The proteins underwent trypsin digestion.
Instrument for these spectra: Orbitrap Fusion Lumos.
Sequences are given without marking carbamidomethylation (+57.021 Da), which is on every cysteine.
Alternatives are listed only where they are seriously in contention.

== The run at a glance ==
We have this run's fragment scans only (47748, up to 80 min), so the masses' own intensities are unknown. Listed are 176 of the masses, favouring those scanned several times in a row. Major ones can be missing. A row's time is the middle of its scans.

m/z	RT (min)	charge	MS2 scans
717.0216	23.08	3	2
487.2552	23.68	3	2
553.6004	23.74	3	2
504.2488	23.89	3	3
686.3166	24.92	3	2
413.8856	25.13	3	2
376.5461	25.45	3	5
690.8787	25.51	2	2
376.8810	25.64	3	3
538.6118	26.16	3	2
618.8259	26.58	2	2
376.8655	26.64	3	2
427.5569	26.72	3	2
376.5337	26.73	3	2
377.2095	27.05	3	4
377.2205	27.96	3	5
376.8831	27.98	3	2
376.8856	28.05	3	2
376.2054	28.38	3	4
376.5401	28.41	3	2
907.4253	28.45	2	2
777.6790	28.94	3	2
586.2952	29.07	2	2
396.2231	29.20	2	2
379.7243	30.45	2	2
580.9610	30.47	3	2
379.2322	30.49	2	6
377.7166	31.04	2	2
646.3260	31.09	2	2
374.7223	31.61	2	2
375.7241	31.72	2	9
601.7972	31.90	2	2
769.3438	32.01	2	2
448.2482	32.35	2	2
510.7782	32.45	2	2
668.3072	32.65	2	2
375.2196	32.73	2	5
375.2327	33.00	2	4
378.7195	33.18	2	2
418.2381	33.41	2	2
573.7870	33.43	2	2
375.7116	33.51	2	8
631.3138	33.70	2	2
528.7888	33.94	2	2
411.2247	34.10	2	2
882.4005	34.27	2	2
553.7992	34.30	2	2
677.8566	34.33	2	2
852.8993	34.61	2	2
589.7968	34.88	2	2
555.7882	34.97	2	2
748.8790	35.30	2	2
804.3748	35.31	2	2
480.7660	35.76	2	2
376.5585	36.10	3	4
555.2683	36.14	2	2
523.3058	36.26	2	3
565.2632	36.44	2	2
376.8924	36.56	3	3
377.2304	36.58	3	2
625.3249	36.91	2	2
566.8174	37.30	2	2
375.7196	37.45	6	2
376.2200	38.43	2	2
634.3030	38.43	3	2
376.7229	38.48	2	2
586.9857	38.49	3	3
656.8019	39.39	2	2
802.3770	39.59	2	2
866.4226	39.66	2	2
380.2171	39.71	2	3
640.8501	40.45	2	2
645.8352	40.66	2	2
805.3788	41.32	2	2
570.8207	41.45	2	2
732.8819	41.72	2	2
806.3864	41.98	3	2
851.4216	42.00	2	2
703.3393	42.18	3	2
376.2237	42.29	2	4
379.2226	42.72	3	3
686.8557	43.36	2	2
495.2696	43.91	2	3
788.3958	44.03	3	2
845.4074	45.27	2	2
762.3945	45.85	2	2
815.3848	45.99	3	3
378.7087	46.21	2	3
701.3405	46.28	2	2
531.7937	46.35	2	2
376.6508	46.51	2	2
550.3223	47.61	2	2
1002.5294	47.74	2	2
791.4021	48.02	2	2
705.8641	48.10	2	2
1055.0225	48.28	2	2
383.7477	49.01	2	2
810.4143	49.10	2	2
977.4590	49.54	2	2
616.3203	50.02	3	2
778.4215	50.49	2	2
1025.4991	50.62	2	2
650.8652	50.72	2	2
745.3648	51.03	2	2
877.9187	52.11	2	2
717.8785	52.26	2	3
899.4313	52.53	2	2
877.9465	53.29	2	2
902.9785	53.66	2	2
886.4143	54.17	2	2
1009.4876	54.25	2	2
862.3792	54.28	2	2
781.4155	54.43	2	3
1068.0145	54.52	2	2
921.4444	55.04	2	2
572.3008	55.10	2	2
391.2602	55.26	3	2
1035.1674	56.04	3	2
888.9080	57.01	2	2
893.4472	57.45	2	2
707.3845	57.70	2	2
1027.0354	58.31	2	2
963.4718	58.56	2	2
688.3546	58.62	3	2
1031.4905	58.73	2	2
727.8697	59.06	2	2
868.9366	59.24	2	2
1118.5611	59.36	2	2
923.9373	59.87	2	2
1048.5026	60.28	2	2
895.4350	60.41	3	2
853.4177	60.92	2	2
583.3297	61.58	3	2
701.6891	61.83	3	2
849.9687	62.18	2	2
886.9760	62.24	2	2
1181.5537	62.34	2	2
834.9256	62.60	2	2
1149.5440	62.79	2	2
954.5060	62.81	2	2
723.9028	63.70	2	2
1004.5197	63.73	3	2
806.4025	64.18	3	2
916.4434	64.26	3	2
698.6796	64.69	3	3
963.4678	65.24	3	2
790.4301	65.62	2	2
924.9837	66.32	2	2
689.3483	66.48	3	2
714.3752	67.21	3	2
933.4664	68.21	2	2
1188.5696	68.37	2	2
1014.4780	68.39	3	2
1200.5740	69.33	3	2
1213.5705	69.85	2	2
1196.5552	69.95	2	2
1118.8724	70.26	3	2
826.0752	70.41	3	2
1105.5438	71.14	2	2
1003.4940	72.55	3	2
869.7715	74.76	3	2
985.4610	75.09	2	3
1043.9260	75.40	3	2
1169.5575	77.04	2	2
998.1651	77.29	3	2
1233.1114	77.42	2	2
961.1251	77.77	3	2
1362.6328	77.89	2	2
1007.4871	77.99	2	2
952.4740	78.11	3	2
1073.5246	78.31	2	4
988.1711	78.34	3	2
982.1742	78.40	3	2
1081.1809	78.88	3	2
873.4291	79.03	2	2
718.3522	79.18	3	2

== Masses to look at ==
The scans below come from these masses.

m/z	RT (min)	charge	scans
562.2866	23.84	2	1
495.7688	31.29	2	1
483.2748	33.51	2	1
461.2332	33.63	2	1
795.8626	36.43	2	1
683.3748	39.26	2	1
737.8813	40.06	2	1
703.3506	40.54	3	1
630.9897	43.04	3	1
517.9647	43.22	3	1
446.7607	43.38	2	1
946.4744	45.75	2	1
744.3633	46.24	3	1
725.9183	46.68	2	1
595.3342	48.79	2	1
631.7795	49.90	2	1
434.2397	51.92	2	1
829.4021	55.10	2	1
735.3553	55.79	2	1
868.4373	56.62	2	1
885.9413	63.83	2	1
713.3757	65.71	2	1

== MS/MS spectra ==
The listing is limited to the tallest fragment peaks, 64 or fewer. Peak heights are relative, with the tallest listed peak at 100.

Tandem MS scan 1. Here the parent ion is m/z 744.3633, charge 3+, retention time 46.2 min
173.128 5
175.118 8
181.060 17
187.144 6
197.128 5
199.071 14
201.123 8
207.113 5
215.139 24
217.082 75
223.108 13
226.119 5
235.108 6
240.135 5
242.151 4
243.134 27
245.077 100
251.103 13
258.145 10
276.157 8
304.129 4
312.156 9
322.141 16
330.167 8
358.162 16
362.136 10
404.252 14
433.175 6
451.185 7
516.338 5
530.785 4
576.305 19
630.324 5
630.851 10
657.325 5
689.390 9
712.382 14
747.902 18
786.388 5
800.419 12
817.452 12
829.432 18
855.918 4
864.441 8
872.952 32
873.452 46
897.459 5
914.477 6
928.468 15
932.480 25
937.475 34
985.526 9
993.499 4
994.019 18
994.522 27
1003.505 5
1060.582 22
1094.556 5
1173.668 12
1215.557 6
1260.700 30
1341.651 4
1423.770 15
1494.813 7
Best match: N[Deamidated]ELESYAYSLKN[Deamidated]QIGDKEK
Estimated confidence: 95%
Alternatives: -
Ions assigned: 217.082 -> a2; 242.151 -> internal QI; 245.077 -> b2; 258.145 -> y2-18; 276.157 -> y2; 322.141 -> internal SYA; 330.167 -> a3; 358.162 -> b3; 404.252 -> y3; 451.185 -> internal ESYA; 530.785 -> y9^2+; 576.305 -> y5; 630.851 -> y11^2+; 689.390 -> y6; 712.382 -> y12^2+; 747.902 -> y13^2+; 800.419 -> y7-17; 817.452 -> y7; 829.432 -> y14^2+; 864.441 -> y15-17^2+; 872.952 -> y15^2+; 873.452 -> y15^2+ isotope; 914.477 -> y8-18; 928.468 -> y16-18^2+; 932.480 -> y8; 937.475 -> y16^2+; 994.019 -> y17^2+; 994.522 -> y17^2+ isotope; 1060.582 -> y9; 1173.668 -> y10; 1260.700 -> y11; 1423.770 -> y12; 1494.813 -> y13

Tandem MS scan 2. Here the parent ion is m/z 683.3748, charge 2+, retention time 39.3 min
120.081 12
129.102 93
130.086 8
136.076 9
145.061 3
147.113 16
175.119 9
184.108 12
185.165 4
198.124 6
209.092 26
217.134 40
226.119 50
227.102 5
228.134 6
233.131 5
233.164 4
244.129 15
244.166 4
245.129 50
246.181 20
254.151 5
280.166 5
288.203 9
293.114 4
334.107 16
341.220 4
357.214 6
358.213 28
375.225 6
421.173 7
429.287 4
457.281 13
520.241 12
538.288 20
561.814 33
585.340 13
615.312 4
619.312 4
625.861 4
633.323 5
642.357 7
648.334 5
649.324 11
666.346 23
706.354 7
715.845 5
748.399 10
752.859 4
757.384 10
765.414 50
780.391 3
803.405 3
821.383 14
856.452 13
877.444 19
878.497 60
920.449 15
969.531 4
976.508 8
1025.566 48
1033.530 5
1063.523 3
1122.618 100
Best match: DKPFIVQYEVK
Estimated confidence: 99%
Alternatives: -
Ions assigned: 120.081 -> imm. F; 129.102 -> y1-18; 130.086 -> y1-17; 136.076 -> imm. Y; 147.113 -> y1; 217.134 -> internal PF-28; 226.119 -> b2-18; 227.102 -> b2-17; 228.134 -> internal VQ; 244.129 -> b2; 245.129 -> internal PF; 246.181 -> y2; 293.114 -> internal YE; 341.220 -> internal IVQ; 357.214 -> y3-18; 358.213 -> internal PFI; 375.225 -> y3; 421.173 -> internal QYE; 457.281 -> internal PFIV; 520.241 -> internal VQYE; 538.288 -> y4; 561.814 -> y9^2+; 585.340 -> internal PFIVQ; 625.861 -> y10^2+; 648.334 -> y5-18; 649.324 -> y5-17; 666.346 -> y5; 748.399 -> internal PFIVQY; 765.414 -> y6; 878.497 -> y7; 1025.566 -> y8; 1122.618 -> y9

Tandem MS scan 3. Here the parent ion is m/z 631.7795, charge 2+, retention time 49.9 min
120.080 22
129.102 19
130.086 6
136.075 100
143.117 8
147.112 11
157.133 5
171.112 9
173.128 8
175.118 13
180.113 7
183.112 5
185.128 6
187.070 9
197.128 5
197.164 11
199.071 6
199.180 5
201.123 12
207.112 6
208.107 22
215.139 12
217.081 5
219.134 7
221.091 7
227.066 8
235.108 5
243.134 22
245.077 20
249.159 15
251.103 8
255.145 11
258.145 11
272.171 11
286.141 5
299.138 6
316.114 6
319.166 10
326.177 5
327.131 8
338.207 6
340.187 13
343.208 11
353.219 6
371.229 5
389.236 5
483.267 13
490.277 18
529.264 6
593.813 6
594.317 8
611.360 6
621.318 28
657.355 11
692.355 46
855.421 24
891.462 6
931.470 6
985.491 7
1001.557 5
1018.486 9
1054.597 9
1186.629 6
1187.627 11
Best match: EDYYAMFAPR
Estimated confidence: 99%
Alternatives: -
Ions assigned: 120.080 -> imm. F; 136.075 -> imm. Y; 175.118 -> y1; 207.112 -> internal YA-28; 217.081 -> a2; 227.066 -> b2-18; 235.108 -> internal YA; 245.077 -> b2; 255.145 -> y2-17; 272.171 -> y2; 299.138 -> internal YY-28; 326.177 -> y3-17; 327.131 -> internal YY; 343.208 -> y3; 490.277 -> y4; 621.318 -> y5; 692.355 -> y6; 855.421 -> y7; 1018.486 -> y8

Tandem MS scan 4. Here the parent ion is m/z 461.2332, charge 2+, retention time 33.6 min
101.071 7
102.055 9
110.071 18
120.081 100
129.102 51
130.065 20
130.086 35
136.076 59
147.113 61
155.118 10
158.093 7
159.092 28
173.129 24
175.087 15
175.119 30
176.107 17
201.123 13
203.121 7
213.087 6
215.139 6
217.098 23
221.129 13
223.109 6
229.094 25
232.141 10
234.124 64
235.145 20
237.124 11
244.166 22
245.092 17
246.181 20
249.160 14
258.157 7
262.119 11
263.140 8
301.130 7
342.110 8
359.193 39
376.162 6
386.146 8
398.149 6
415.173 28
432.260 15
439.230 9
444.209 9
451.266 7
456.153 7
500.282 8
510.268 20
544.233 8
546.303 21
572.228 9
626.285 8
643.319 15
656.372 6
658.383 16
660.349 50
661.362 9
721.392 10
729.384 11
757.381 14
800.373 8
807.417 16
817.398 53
Best match: NFNNWVK
Estimated confidence: 99%
Alternatives: -
Ions assigned: 120.081 -> imm. F; 129.102 -> y1-18; 130.086 -> y1-17; 147.113 -> y1; 159.092 -> imm. W; 234.124 -> a2; 245.092 -> b2-17; 246.181 -> y2; 262.119 -> b2; 376.162 -> b3; 415.173 -> internal NNW; 432.260 -> y3; 546.303 -> y4; 643.319 -> y5-17; 660.349 -> y5; 807.417 -> y6
Looks chimeric with: TRLEQEIATYR (3+), giving 175.119 -> y1; 258.157 -> b2; 439.230 -> y3; 500.282 -> b4; 510.268 -> y4; 757.381 -> b6

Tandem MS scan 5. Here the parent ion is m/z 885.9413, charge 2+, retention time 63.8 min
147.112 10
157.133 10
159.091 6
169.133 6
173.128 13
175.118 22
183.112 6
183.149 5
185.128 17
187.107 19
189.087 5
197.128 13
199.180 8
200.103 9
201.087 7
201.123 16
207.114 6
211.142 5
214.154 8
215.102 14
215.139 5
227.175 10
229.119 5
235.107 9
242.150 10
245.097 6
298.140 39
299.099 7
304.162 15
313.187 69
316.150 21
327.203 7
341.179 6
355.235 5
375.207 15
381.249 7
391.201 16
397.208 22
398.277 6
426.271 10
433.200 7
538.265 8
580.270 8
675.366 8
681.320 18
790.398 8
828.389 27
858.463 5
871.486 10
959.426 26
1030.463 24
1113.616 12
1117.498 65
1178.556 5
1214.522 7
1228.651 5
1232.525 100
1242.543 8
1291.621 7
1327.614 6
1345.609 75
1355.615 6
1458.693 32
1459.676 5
Best match: LAQLLDSAMFTFEER
Estimated confidence: 99%
Alternatives: -
Ions assigned: 157.133 -> a2; 175.118 -> y1; 185.128 -> b2; 199.180 -> internal LL-28; 200.103 -> internal AQ; 201.123 -> internal LD-28; 214.154 -> internal QL-28; 227.175 -> internal LL; 229.119 -> internal LD; 242.150 -> internal QL; 298.140 -> internal LDS-18; 304.162 -> y2; 313.187 -> b3; 316.150 -> internal LDS; 355.235 -> internal QLL; 398.277 -> a4; 426.271 -> b4; 433.200 -> y3; 580.270 -> y4; 681.320 -> y5; 828.389 -> y6; 959.426 -> y7; 1030.463 -> y8; 1117.498 -> y9; 1214.522 -> y10-18; 1232.525 -> y10; 1345.609 -> y11; 1458.693 -> y12

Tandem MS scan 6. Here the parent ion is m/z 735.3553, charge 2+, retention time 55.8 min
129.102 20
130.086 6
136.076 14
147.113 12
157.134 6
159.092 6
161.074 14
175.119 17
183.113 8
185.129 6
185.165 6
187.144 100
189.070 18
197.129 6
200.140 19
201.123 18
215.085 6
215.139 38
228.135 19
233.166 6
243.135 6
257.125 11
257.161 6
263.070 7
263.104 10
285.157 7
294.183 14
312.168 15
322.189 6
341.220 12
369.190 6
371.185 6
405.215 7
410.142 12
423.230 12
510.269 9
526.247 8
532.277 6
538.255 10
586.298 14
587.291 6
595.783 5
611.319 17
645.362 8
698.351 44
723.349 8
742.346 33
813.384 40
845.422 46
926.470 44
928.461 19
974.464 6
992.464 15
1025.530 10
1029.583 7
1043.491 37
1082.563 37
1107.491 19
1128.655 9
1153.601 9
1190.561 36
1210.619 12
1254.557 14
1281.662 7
Best match: GMAGAGVLAGFDEFK
Estimated confidence: 90%
Alternatives: -
Ions assigned: 129.102 -> y1-18; 130.086 -> y1-17; 147.113 -> y1; 161.074 -> a2; 189.070 -> b2; 228.135 -> internal AGV; 257.125 -> internal AGAG; 285.157 -> internal GAGV; 294.183 -> y2; 341.220 -> internal AGVL; 405.215 -> y3-18; 423.230 -> y3; 526.247 -> b7-18; 538.255 -> y4; 698.351 -> y14-17^2+; 742.346 -> y6; 813.384 -> y7; 926.470 -> y8; 1025.530 -> y9; 1082.563 -> y10; 1153.601 -> y11; 1210.619 -> y12; 1281.662 -> y13

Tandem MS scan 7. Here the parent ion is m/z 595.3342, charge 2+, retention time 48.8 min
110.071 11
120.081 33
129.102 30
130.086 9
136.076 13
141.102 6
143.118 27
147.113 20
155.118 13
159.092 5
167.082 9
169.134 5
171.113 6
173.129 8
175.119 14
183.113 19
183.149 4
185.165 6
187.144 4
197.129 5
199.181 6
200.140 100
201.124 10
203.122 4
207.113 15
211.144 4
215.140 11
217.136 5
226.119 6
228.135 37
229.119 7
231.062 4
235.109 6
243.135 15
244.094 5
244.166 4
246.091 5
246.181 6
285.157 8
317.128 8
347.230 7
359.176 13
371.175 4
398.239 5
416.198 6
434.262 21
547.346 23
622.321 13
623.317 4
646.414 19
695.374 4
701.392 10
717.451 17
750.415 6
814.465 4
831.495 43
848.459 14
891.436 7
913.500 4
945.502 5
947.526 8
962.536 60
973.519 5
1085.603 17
Best match: NLMNAVISTVK
Estimated confidence: 99%
Alternatives: -
Ions assigned: 129.102 -> y1-18; 130.086 -> y1-17; 143.118 -> internal AV-28; 147.113 -> y1; 171.113 -> internal AV; 173.129 -> internal IS-28; 183.113 -> internal IS-18; 200.140 -> a2; 201.124 -> internal IS; 228.135 -> b2; 246.091 -> internal MN; 246.181 -> y2; 285.157 -> internal NAV; 317.128 -> internal MNA; 347.230 -> y3; 359.176 -> b3; 398.239 -> internal NAVI; 416.198 -> internal MNAV; 434.262 -> y4; 547.346 -> y5; 646.414 -> y6; 717.451 -> y7; 814.465 -> y8-17; 831.495 -> y8; 945.502 -> y9-17; 962.536 -> y9

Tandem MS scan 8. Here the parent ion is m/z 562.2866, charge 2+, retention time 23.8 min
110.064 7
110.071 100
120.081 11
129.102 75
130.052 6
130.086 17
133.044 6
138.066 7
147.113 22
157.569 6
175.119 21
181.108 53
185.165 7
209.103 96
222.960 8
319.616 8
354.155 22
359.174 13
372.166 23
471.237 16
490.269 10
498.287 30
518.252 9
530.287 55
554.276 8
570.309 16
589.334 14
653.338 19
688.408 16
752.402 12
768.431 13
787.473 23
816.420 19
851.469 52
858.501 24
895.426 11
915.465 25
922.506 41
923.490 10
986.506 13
Best match: HAYVVM[Oxidation]M[Oxidation]IK
Estimated confidence: 99%
Alternatives: -
Ions assigned: 110.071 -> imm. H; 129.102 -> y1-18; 130.086 -> y1-17; 147.113 -> y1; 181.108 -> a2; 209.103 -> b2; 354.155 -> b3-18; 359.174 -> b6^2+; 372.166 -> b3; 471.237 -> b4; 490.269 -> y4-64; 530.287 -> p-64^2+; 554.276 -> y4; 570.309 -> b5; 589.334 -> y5-64; 653.338 -> y5; 688.408 -> y6-64; 752.402 -> y6; 851.469 -> y7-64; 915.465 -> y7; 922.506 -> y8-64; 986.506 -> y8

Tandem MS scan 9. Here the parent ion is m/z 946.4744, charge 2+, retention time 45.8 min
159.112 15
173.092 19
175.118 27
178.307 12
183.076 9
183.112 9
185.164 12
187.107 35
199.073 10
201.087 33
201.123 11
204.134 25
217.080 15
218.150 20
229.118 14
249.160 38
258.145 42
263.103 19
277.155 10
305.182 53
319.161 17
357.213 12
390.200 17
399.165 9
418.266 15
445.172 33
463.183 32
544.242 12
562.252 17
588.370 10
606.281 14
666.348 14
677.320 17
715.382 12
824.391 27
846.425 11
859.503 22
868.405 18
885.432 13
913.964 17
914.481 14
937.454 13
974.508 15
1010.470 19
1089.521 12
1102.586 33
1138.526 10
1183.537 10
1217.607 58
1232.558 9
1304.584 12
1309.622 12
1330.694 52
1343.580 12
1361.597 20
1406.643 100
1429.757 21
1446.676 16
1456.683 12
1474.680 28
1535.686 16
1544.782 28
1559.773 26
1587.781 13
Best match: EAFN[Deamidated]VIDQDRDGIISAK
Estimated confidence: 99%
Alternatives: -
Ions assigned: 173.092 -> a2; 183.076 -> b2-18; 201.087 -> b2; 201.123 -> y2-17; 218.150 -> y2; 229.118 -> internal ID; 263.103 -> internal FN[Deamidated]; 305.182 -> y3; 418.266 -> y4; 445.172 -> b4-18; 463.183 -> b4; 544.242 -> b5-18; 562.252 -> b5; 588.370 -> y6; 715.382 -> y13^2+; 846.425 -> y15^2+; 859.503 -> y8; 1102.586 -> y10; 1217.607 -> y11; 1304.584 -> b11; 1330.694 -> y12; 1343.580 -> b12-18; 1361.597 -> b12; 1429.757 -> y13; 1446.676 -> a13; 1456.683 -> b13-18; 1474.680 -> b13; 1544.782 -> y14; 1559.773 -> a14; 1587.781 -> b14

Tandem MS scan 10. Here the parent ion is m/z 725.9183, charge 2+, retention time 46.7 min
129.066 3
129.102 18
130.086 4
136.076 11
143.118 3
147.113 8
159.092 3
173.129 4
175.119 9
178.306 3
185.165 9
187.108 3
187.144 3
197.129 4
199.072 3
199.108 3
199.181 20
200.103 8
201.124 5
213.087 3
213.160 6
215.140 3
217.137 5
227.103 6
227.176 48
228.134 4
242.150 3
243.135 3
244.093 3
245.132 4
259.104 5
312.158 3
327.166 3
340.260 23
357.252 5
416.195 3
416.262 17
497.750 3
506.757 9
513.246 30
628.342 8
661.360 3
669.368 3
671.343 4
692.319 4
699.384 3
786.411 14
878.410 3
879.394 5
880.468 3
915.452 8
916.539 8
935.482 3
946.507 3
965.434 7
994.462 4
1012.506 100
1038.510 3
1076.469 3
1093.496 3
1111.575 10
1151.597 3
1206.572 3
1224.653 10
Best match: LIIVPESAPDGIAR
Estimated confidence: 99%
Alternatives: -
Ions assigned: 175.119 -> y1; 185.165 -> internal IV-28; 197.129 -> internal VP; 199.108 -> internal PE-28; 199.181 -> a2; 213.087 -> internal PD; 213.160 -> internal IV; 227.103 -> internal PE; 227.176 -> b2; 242.150 -> internal GIA; 340.260 -> b3; 416.262 -> y4; 497.750 -> y10-18^2+; 506.757 -> y10^2+; 628.342 -> y6; 669.368 -> y13^2+; 699.384 -> y7; 786.411 -> y8; 915.452 -> y9; 1012.506 -> y10; 1111.575 -> y11; 1224.653 -> y12

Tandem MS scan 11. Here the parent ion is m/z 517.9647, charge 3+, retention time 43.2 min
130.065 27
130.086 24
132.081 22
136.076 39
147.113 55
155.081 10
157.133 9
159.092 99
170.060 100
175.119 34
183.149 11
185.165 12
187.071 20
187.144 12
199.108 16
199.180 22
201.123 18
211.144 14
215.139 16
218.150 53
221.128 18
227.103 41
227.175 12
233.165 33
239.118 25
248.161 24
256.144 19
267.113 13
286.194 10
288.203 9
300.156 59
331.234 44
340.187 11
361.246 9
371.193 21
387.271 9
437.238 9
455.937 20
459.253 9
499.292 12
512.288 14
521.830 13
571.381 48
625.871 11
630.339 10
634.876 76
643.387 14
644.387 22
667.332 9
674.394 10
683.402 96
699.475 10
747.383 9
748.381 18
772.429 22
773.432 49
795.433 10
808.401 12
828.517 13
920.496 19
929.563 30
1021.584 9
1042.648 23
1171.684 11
Best match: WPPEITEKPLLTK
Estimated confidence: 99%
Alternatives: -
Ions assigned: 130.086 -> y1-17; 147.113 -> y1; 159.092 -> imm. W; 248.161 -> y2; 256.144 -> a2; 286.194 -> y5^2+; 340.187 -> internal PEI; 361.246 -> y3; 437.238 -> internal PPEI; 455.937 -> y12^3+; 512.288 -> p-17^3+; 521.830 -> y9^2+; 571.381 -> y5; 625.871 -> y11-18^2+; 634.876 -> y11^2+; 667.332 -> internal PPEITE; 674.394 -> y12-18^2+; 683.402 -> y12^2+; 699.475 -> y6; 828.517 -> y7; 929.563 -> y8; 1042.648 -> y9; 1171.684 -> y10

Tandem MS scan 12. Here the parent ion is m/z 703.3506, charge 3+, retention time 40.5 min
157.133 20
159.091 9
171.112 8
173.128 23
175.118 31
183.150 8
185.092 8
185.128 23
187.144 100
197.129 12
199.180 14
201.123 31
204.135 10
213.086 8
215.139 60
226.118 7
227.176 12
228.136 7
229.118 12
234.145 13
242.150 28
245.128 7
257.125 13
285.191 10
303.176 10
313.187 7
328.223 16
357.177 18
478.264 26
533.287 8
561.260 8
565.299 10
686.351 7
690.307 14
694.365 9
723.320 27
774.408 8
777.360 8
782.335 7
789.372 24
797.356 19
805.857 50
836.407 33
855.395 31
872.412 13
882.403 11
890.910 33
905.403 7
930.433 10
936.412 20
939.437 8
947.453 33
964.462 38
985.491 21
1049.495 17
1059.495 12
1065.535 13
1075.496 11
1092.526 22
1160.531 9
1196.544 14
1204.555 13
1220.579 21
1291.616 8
Best match: TLLAVGGWNHENHNSPFSK
Estimated confidence: 99%
Alternatives: -
Ions assigned: 157.133 -> internal LA-28; 159.091 -> imm. W; 171.112 -> internal AV; 185.092 -> internal SP; 185.128 -> internal LA; 187.144 -> a2; 197.129 -> b2-18; 199.180 -> internal LL-28; 215.139 -> b2; 227.176 -> internal LL; 228.136 -> internal AVG; 234.145 -> y2; 245.128 -> internal PF; 328.223 -> b3; 478.264 -> y4; 565.299 -> y5; 805.857 -> y14^2+; 855.395 -> y15^2+; 882.403 -> y16-17^2+; 890.910 -> y16^2+; 930.433 -> y8; 947.453 -> y17^2+; 1059.495 -> y9; 1196.544 -> y10

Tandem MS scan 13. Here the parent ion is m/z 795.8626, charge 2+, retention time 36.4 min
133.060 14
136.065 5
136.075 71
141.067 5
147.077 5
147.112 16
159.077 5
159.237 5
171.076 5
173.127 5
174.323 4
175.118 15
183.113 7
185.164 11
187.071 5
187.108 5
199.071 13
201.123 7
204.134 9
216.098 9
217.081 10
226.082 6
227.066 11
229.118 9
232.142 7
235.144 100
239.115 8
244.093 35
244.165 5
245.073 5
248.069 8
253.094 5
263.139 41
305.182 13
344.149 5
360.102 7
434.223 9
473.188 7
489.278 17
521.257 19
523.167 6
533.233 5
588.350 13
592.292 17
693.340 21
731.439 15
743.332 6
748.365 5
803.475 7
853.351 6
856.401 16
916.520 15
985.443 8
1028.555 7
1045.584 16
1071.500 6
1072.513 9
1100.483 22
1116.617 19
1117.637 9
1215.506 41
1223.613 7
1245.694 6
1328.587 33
Best match: YVIDDEYTASEGTK
Estimated confidence: 99%
Alternatives: -
Ions assigned: 136.075 -> imm. Y; 141.067 -> internal AS-18; 147.112 -> y1; 159.077 -> internal AS; 187.071 -> internal EG; 199.071 -> internal SE-18; 201.123 -> internal ID-28; 217.081 -> internal SE; 229.118 -> internal ID; 235.144 -> a2; 263.139 -> b2; 305.182 -> y3; 360.102 -> internal DDE; 434.223 -> y4; 473.188 -> internal IDDE; 521.257 -> y5; 523.167 -> internal DDEY; 592.292 -> y6; 693.340 -> y7; 856.401 -> y8; 985.443 -> y9; 1100.483 -> y10; 1215.506 -> y11; 1328.587 -> y12

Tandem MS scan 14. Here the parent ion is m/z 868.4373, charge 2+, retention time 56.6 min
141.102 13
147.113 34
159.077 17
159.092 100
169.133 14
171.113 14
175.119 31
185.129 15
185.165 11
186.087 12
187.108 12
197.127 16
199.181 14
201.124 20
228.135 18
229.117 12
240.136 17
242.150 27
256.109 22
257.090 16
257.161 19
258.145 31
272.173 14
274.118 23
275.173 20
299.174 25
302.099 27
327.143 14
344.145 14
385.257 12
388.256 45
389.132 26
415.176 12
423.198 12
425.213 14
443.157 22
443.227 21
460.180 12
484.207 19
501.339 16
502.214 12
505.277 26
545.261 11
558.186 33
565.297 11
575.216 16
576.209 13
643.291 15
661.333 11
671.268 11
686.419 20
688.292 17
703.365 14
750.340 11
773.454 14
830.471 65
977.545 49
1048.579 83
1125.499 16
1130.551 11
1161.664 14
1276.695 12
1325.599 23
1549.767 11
Best match: WSADN[Deamidated]IAFGSGGALLQK
Estimated confidence: 99%
Alternatives: -
Ions assigned: 147.113 -> y1; 159.077 -> internal SA; 159.092 -> imm. W; 185.129 -> internal IA; 186.087 -> internal GGA; 201.124 -> internal N[Deamidated]I-28; 229.117 -> internal N[Deamidated]I; 242.150 -> internal LQ; 256.109 -> b2-18; 257.161 -> y2-18; 258.145 -> y2-17; 274.118 -> b2; 275.173 -> y2; 302.099 -> internal ADN[Deamidated]; 327.143 -> b3-18; 344.145 -> internal DN[Deamidated]I; 388.256 -> y3; 389.132 -> internal SADN[Deamidated]; 460.180 -> b4; 501.339 -> y4; 558.186 -> b5-17; 575.216 -> b5; 671.268 -> b6-17; 686.419 -> y7; 688.292 -> b6; 773.454 -> y8; 830.471 -> y9; 977.545 -> y10; 1048.579 -> y11; 1161.664 -> y12; 1276.695 -> y13; 1549.767 -> y16

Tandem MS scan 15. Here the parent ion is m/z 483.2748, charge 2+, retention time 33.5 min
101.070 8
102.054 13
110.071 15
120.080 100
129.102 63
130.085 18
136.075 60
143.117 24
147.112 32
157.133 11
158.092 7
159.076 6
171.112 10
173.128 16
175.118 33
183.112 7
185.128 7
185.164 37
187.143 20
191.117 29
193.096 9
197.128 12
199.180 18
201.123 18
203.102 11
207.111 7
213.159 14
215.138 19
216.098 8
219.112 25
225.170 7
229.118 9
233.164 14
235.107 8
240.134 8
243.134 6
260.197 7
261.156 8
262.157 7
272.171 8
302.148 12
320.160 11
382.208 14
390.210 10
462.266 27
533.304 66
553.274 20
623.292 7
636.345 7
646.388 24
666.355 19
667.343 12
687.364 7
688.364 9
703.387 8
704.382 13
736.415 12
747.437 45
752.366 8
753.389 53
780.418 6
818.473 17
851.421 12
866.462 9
Best match: FATLATVSR
Estimated confidence: 99%
Alternatives: -
Ions assigned: 120.080 -> imm. F; 158.092 -> y1-17; 175.118 -> y1; 191.117 -> a2; 219.112 -> b2; 302.148 -> b3-18; 320.160 -> b3; 462.266 -> y4; 533.304 -> y5; 646.388 -> y6; 747.437 -> y7; 818.473 -> y8

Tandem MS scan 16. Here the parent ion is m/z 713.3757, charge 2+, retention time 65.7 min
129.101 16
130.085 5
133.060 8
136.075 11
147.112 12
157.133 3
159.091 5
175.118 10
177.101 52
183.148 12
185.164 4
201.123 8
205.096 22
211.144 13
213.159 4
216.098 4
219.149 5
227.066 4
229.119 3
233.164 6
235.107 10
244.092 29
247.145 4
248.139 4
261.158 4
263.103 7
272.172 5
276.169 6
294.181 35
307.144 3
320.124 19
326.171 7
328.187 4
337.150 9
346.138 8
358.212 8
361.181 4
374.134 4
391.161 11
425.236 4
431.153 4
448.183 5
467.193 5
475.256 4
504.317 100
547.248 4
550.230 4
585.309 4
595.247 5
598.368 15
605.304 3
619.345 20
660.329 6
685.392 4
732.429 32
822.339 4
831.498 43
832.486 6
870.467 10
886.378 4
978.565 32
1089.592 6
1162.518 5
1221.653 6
Best match: GFN[Deamidated]QFVLDPIFK
Estimated confidence: 99%
Alternatives: -
Ions assigned: 129.101 -> y1-18; 130.085 -> y1-17; 147.112 -> y1; 177.101 -> a2; 183.148 -> internal PI-28; 185.164 -> internal VL-28; 201.123 -> internal LD-28; 205.096 -> b2; 211.144 -> internal PI; 213.159 -> internal VL; 216.098 -> internal N[Deamidated]Q-28; 219.149 -> internal FV-28; 229.119 -> internal LD; 233.164 -> internal IF-28; 235.107 -> internal FN[Deamidated]-28; 244.092 -> internal N[Deamidated]Q; 247.145 -> internal FV; 261.158 -> internal IF; 263.103 -> internal FN[Deamidated]; 276.169 -> y2-18; 294.181 -> y2; 320.124 -> b3; 326.171 -> internal LDP; 328.187 -> internal VLD; 358.212 -> internal PIF; 391.161 -> internal FN[Deamidated]Q; 425.236 -> internal VLDP; 431.153 -> b4-17; 448.183 -> b4; 475.256 -> internal FVLD; 504.317 -> y4; 595.247 -> b5; 619.345 -> y5; 732.429 -> y6; 831.498 -> y7; 978.565 -> y8; 1089.592 -> y9-17; 1221.653 -> y10

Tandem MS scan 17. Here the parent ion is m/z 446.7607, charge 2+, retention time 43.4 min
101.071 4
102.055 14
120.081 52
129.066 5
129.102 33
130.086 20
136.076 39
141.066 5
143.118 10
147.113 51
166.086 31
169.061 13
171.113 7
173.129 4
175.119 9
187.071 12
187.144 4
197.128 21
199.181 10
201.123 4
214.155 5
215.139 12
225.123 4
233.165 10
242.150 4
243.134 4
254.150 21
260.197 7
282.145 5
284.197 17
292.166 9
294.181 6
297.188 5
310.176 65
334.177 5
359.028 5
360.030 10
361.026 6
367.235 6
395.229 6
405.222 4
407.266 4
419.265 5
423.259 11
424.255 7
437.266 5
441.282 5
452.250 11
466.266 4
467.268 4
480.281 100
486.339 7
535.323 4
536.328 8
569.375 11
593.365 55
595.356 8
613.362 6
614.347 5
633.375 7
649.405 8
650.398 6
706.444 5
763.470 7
Best match: EGILGLYK
Estimated confidence: 50%
Alternatives: EGLLGLYK (prob. 50%)
These differ only by I and L, which have the same mass.
Ions assigned (top candidate): 102.055 -> a1; 129.102 -> y1-18; 130.086 -> y1-17; 136.076 -> imm. Y; 143.118 -> internal GI-28; 147.113 -> y1; 169.061 -> b2-18; 171.113 -> internal GI; 187.071 -> b2; 282.145 -> b3-18; 284.197 -> internal GIL; 292.166 -> y2-18; 297.188 -> y5^2+; 310.176 -> y2; 334.177 -> internal GLY; 395.229 -> b4-18; 423.259 -> y3; 452.250 -> b5-18; 480.281 -> y4; 593.365 -> y5; 706.444 -> y6; 763.470 -> y7

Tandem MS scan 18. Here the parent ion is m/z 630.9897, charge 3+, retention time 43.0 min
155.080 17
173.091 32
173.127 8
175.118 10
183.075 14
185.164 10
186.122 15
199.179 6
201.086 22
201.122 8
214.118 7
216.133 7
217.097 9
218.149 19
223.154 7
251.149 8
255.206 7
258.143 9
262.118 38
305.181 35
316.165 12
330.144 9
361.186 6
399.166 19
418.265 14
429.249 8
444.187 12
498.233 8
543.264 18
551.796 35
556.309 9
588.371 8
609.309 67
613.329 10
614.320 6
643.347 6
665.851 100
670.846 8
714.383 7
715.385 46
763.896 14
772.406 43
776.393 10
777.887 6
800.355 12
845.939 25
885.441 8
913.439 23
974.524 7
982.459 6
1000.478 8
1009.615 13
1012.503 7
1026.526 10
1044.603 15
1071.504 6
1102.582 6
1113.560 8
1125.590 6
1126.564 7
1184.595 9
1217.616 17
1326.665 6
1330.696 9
Compared with scan 9, this peptide measures about 0.99 Da lighter. The peaks in common include scan 9's y2, y3, y4, y6, y10, y11, y12 and y13^2+. Shifted by that mass, divided by the ion's charge: that scan's y15^2+ to 845.939.
Best match: EAFNVIDQDRDGIISAK
Estimated confidence: 99%
Alternatives: -
Ions assigned: 173.091 -> a2; 183.075 -> b2-18; 186.122 -> internal NV-28; 201.086 -> b2; 201.122 -> y2-17; 214.118 -> internal NV; 218.149 -> y2; 262.118 -> internal FN; 305.181 -> y3; 330.144 -> b3-18; 361.186 -> internal FNV; 418.265 -> y4; 444.187 -> b4-18; 551.796 -> y10^2+; 588.371 -> y6; 609.309 -> y11^2+; 665.851 -> y12^2+; 715.385 -> y13^2+; 763.896 -> y14-17^2+; 772.406 -> y14^2+; 845.939 -> y15^2+; 974.524 -> y9; 1102.582 -> y10; 1217.616 -> y11; 1330.696 -> y12

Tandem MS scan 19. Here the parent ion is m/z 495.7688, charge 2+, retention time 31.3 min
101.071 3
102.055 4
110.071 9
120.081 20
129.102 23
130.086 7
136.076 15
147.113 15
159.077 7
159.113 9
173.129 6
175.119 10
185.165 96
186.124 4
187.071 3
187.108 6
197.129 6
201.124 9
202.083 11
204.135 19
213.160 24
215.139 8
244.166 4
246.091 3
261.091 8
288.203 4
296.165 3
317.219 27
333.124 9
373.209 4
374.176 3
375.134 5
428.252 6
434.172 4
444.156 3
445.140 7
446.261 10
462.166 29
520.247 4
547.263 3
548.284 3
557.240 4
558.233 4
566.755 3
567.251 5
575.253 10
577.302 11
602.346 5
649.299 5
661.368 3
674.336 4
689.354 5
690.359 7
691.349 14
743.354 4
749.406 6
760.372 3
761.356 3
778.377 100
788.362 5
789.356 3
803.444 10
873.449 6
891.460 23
Best match: VLSNMEIGK
Estimated confidence: 99%
Alternatives: -
Ions assigned: 102.055 -> imm. E; 129.102 -> y1-18; 130.086 -> y1-17; 147.113 -> y1; 173.129 -> internal LS-28; 185.165 -> a2; 186.124 -> y2-18; 187.108 -> y2-17; 201.124 -> internal LS; 202.083 -> internal SN; 204.135 -> y2; 213.160 -> b2; 246.091 -> internal NM; 261.091 -> internal ME; 317.219 -> y3; 333.124 -> internal SNM; 374.176 -> internal MEI; 375.134 -> internal NME; 428.252 -> y4-18; 446.261 -> y4; 462.166 -> internal SNME; 577.302 -> y5; 691.349 -> y6; 760.372 -> y7-18; 761.356 -> y7-17; 778.377 -> y7; 873.449 -> y8-18; 891.460 -> y8

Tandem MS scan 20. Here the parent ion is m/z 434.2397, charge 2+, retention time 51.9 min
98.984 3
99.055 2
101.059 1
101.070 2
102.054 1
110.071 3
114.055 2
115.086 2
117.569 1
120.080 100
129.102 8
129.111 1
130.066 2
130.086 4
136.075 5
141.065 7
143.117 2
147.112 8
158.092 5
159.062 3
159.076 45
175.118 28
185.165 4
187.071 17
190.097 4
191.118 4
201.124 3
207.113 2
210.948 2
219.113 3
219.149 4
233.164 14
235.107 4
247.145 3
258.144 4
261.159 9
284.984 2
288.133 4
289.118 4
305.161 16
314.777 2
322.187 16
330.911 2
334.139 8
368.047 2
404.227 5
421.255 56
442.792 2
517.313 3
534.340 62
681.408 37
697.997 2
Best match: DAFLVFR
Estimated confidence: 85%
Alternatives: none of these (prob. 15%)
Ions assigned: 120.080 -> imm. F; 158.092 -> y1-17; 159.076 -> a2; 175.118 -> y1; 187.071 -> b2; 191.118 -> internal AF-28; 219.113 -> internal AF; 219.149 -> internal VF-28; 233.164 -> internal FL-28; 247.145 -> internal VF; 261.159 -> internal FL; 305.161 -> y2-17; 322.187 -> y2; 334.139 -> b3; 404.227 -> y3-17; 421.255 -> y3; 517.313 -> y4-17; 534.340 -> y4; 681.408 -> y5

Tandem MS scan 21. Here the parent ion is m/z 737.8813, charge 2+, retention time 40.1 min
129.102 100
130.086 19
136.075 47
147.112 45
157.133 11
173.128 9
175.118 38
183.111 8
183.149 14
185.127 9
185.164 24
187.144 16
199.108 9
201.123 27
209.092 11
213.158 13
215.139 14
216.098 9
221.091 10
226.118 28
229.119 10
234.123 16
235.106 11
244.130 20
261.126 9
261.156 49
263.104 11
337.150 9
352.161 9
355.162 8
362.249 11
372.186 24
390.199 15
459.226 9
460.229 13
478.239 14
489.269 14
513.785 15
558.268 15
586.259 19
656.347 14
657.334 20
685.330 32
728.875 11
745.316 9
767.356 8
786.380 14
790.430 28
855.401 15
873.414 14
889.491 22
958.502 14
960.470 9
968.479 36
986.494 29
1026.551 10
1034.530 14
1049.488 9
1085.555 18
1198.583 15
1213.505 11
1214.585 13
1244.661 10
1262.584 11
Best match: YGLN[Deamidated]HVTSLVENK
Estimated confidence: 98%
Alternatives: -
Ions assigned: 129.102 -> y1-18; 130.086 -> y1-17; 136.075 -> imm. Y; 147.112 -> y1; 173.128 -> internal VT-28; 183.111 -> internal VT-18; 185.164 -> internal LV-28; 201.123 -> internal VT; 213.158 -> internal LV; 221.091 -> b2; 229.119 -> internal LN[Deamidated]; 244.130 -> y2-17; 261.156 -> y2; 352.161 -> internal N[Deamidated]HV; 372.186 -> y3-18; 390.199 -> y3; 489.269 -> y4; 513.785 -> y9^2+; 558.268 -> a5; 586.259 -> b5; 656.347 -> y12^2+; 657.334 -> a6; 685.330 -> b6; 728.875 -> p-18^2+; 786.380 -> b7; 790.430 -> y7; 855.401 -> b8-18; 873.414 -> b8; 889.491 -> y8; 958.502 -> a9; 968.479 -> b9-18; 986.494 -> b9; 1026.551 -> y9; 1085.555 -> b10; 1214.585 -> b11

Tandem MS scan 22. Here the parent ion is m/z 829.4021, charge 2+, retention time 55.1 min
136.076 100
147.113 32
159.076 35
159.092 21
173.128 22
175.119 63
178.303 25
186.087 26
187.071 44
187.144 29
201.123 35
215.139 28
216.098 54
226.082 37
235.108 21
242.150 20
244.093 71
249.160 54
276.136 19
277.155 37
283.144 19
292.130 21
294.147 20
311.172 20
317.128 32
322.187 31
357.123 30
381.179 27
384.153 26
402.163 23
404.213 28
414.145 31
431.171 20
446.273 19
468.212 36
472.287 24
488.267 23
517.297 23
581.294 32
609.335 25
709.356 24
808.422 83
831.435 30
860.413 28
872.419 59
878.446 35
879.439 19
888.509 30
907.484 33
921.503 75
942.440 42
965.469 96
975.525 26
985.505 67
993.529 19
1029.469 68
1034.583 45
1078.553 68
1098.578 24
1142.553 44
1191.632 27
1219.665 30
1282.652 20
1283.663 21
Best match: ENMGQIIYQLSSM[Oxidation]K
Estimated confidence: 99%
Alternatives: -
Ions assigned: 136.076 -> imm. Y; 147.113 -> y1; 216.098 -> a2; 226.082 -> b2-18; 244.093 -> b2; 276.136 -> y2-18; 294.147 -> y2; 317.128 -> internal MGQ; 357.123 -> b3-18; 381.179 -> y3; 404.213 -> y4-64; 414.145 -> b4-18; 431.171 -> internal NMGQ; 468.212 -> y4; 517.297 -> y5-64; 581.294 -> y5; 709.356 -> y6; 808.422 -> y7-64; 872.419 -> y7; 921.503 -> y8-64; 985.505 -> y8; 1034.583 -> y9-64; 1098.578 -> y9; 1219.665 -> y11-64; 1283.663 -> y11

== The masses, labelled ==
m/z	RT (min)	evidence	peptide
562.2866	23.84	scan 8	HAYVVM[Oxidation]M[Oxidation]IK
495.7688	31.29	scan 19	VLSNMEIGK
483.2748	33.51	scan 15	FATLATVSR
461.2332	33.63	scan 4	NFNNWVK
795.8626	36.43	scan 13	YVIDDEYTASEGTK
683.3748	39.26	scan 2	DKPFIVQYEVK
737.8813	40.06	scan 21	YGLN[Deamidated]HVTSLVENK
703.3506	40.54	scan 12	TLLAVGGWNHENHNSPFSK
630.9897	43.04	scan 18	EAFNVIDQDRDGIISAK
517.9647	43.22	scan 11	WPPEITEKPLLTK
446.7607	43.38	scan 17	EGILGLYK (I or L uncertain)
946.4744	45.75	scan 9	EAFN[Deamidated]VIDQDRDGIISAK
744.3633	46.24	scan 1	N[Deamidated]ELESYAYSLKN[Deamidated]QIGDKEK
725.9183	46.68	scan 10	LIIVPESAPDGIAR
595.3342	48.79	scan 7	NLMNAVISTVK
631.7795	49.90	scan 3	EDYYAMFAPR
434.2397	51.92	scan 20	DAFLVFR
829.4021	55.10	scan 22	ENMGQIIYQLSSM[Oxidation]K
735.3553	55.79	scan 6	GMAGAGVLAGFDEFK
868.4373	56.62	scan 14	WSADN[Deamidated]IAFGSGGALLQK
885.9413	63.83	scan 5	LAQLLDSAMFTFEER
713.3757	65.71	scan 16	GFN[Deamidated]QFVLDPIFK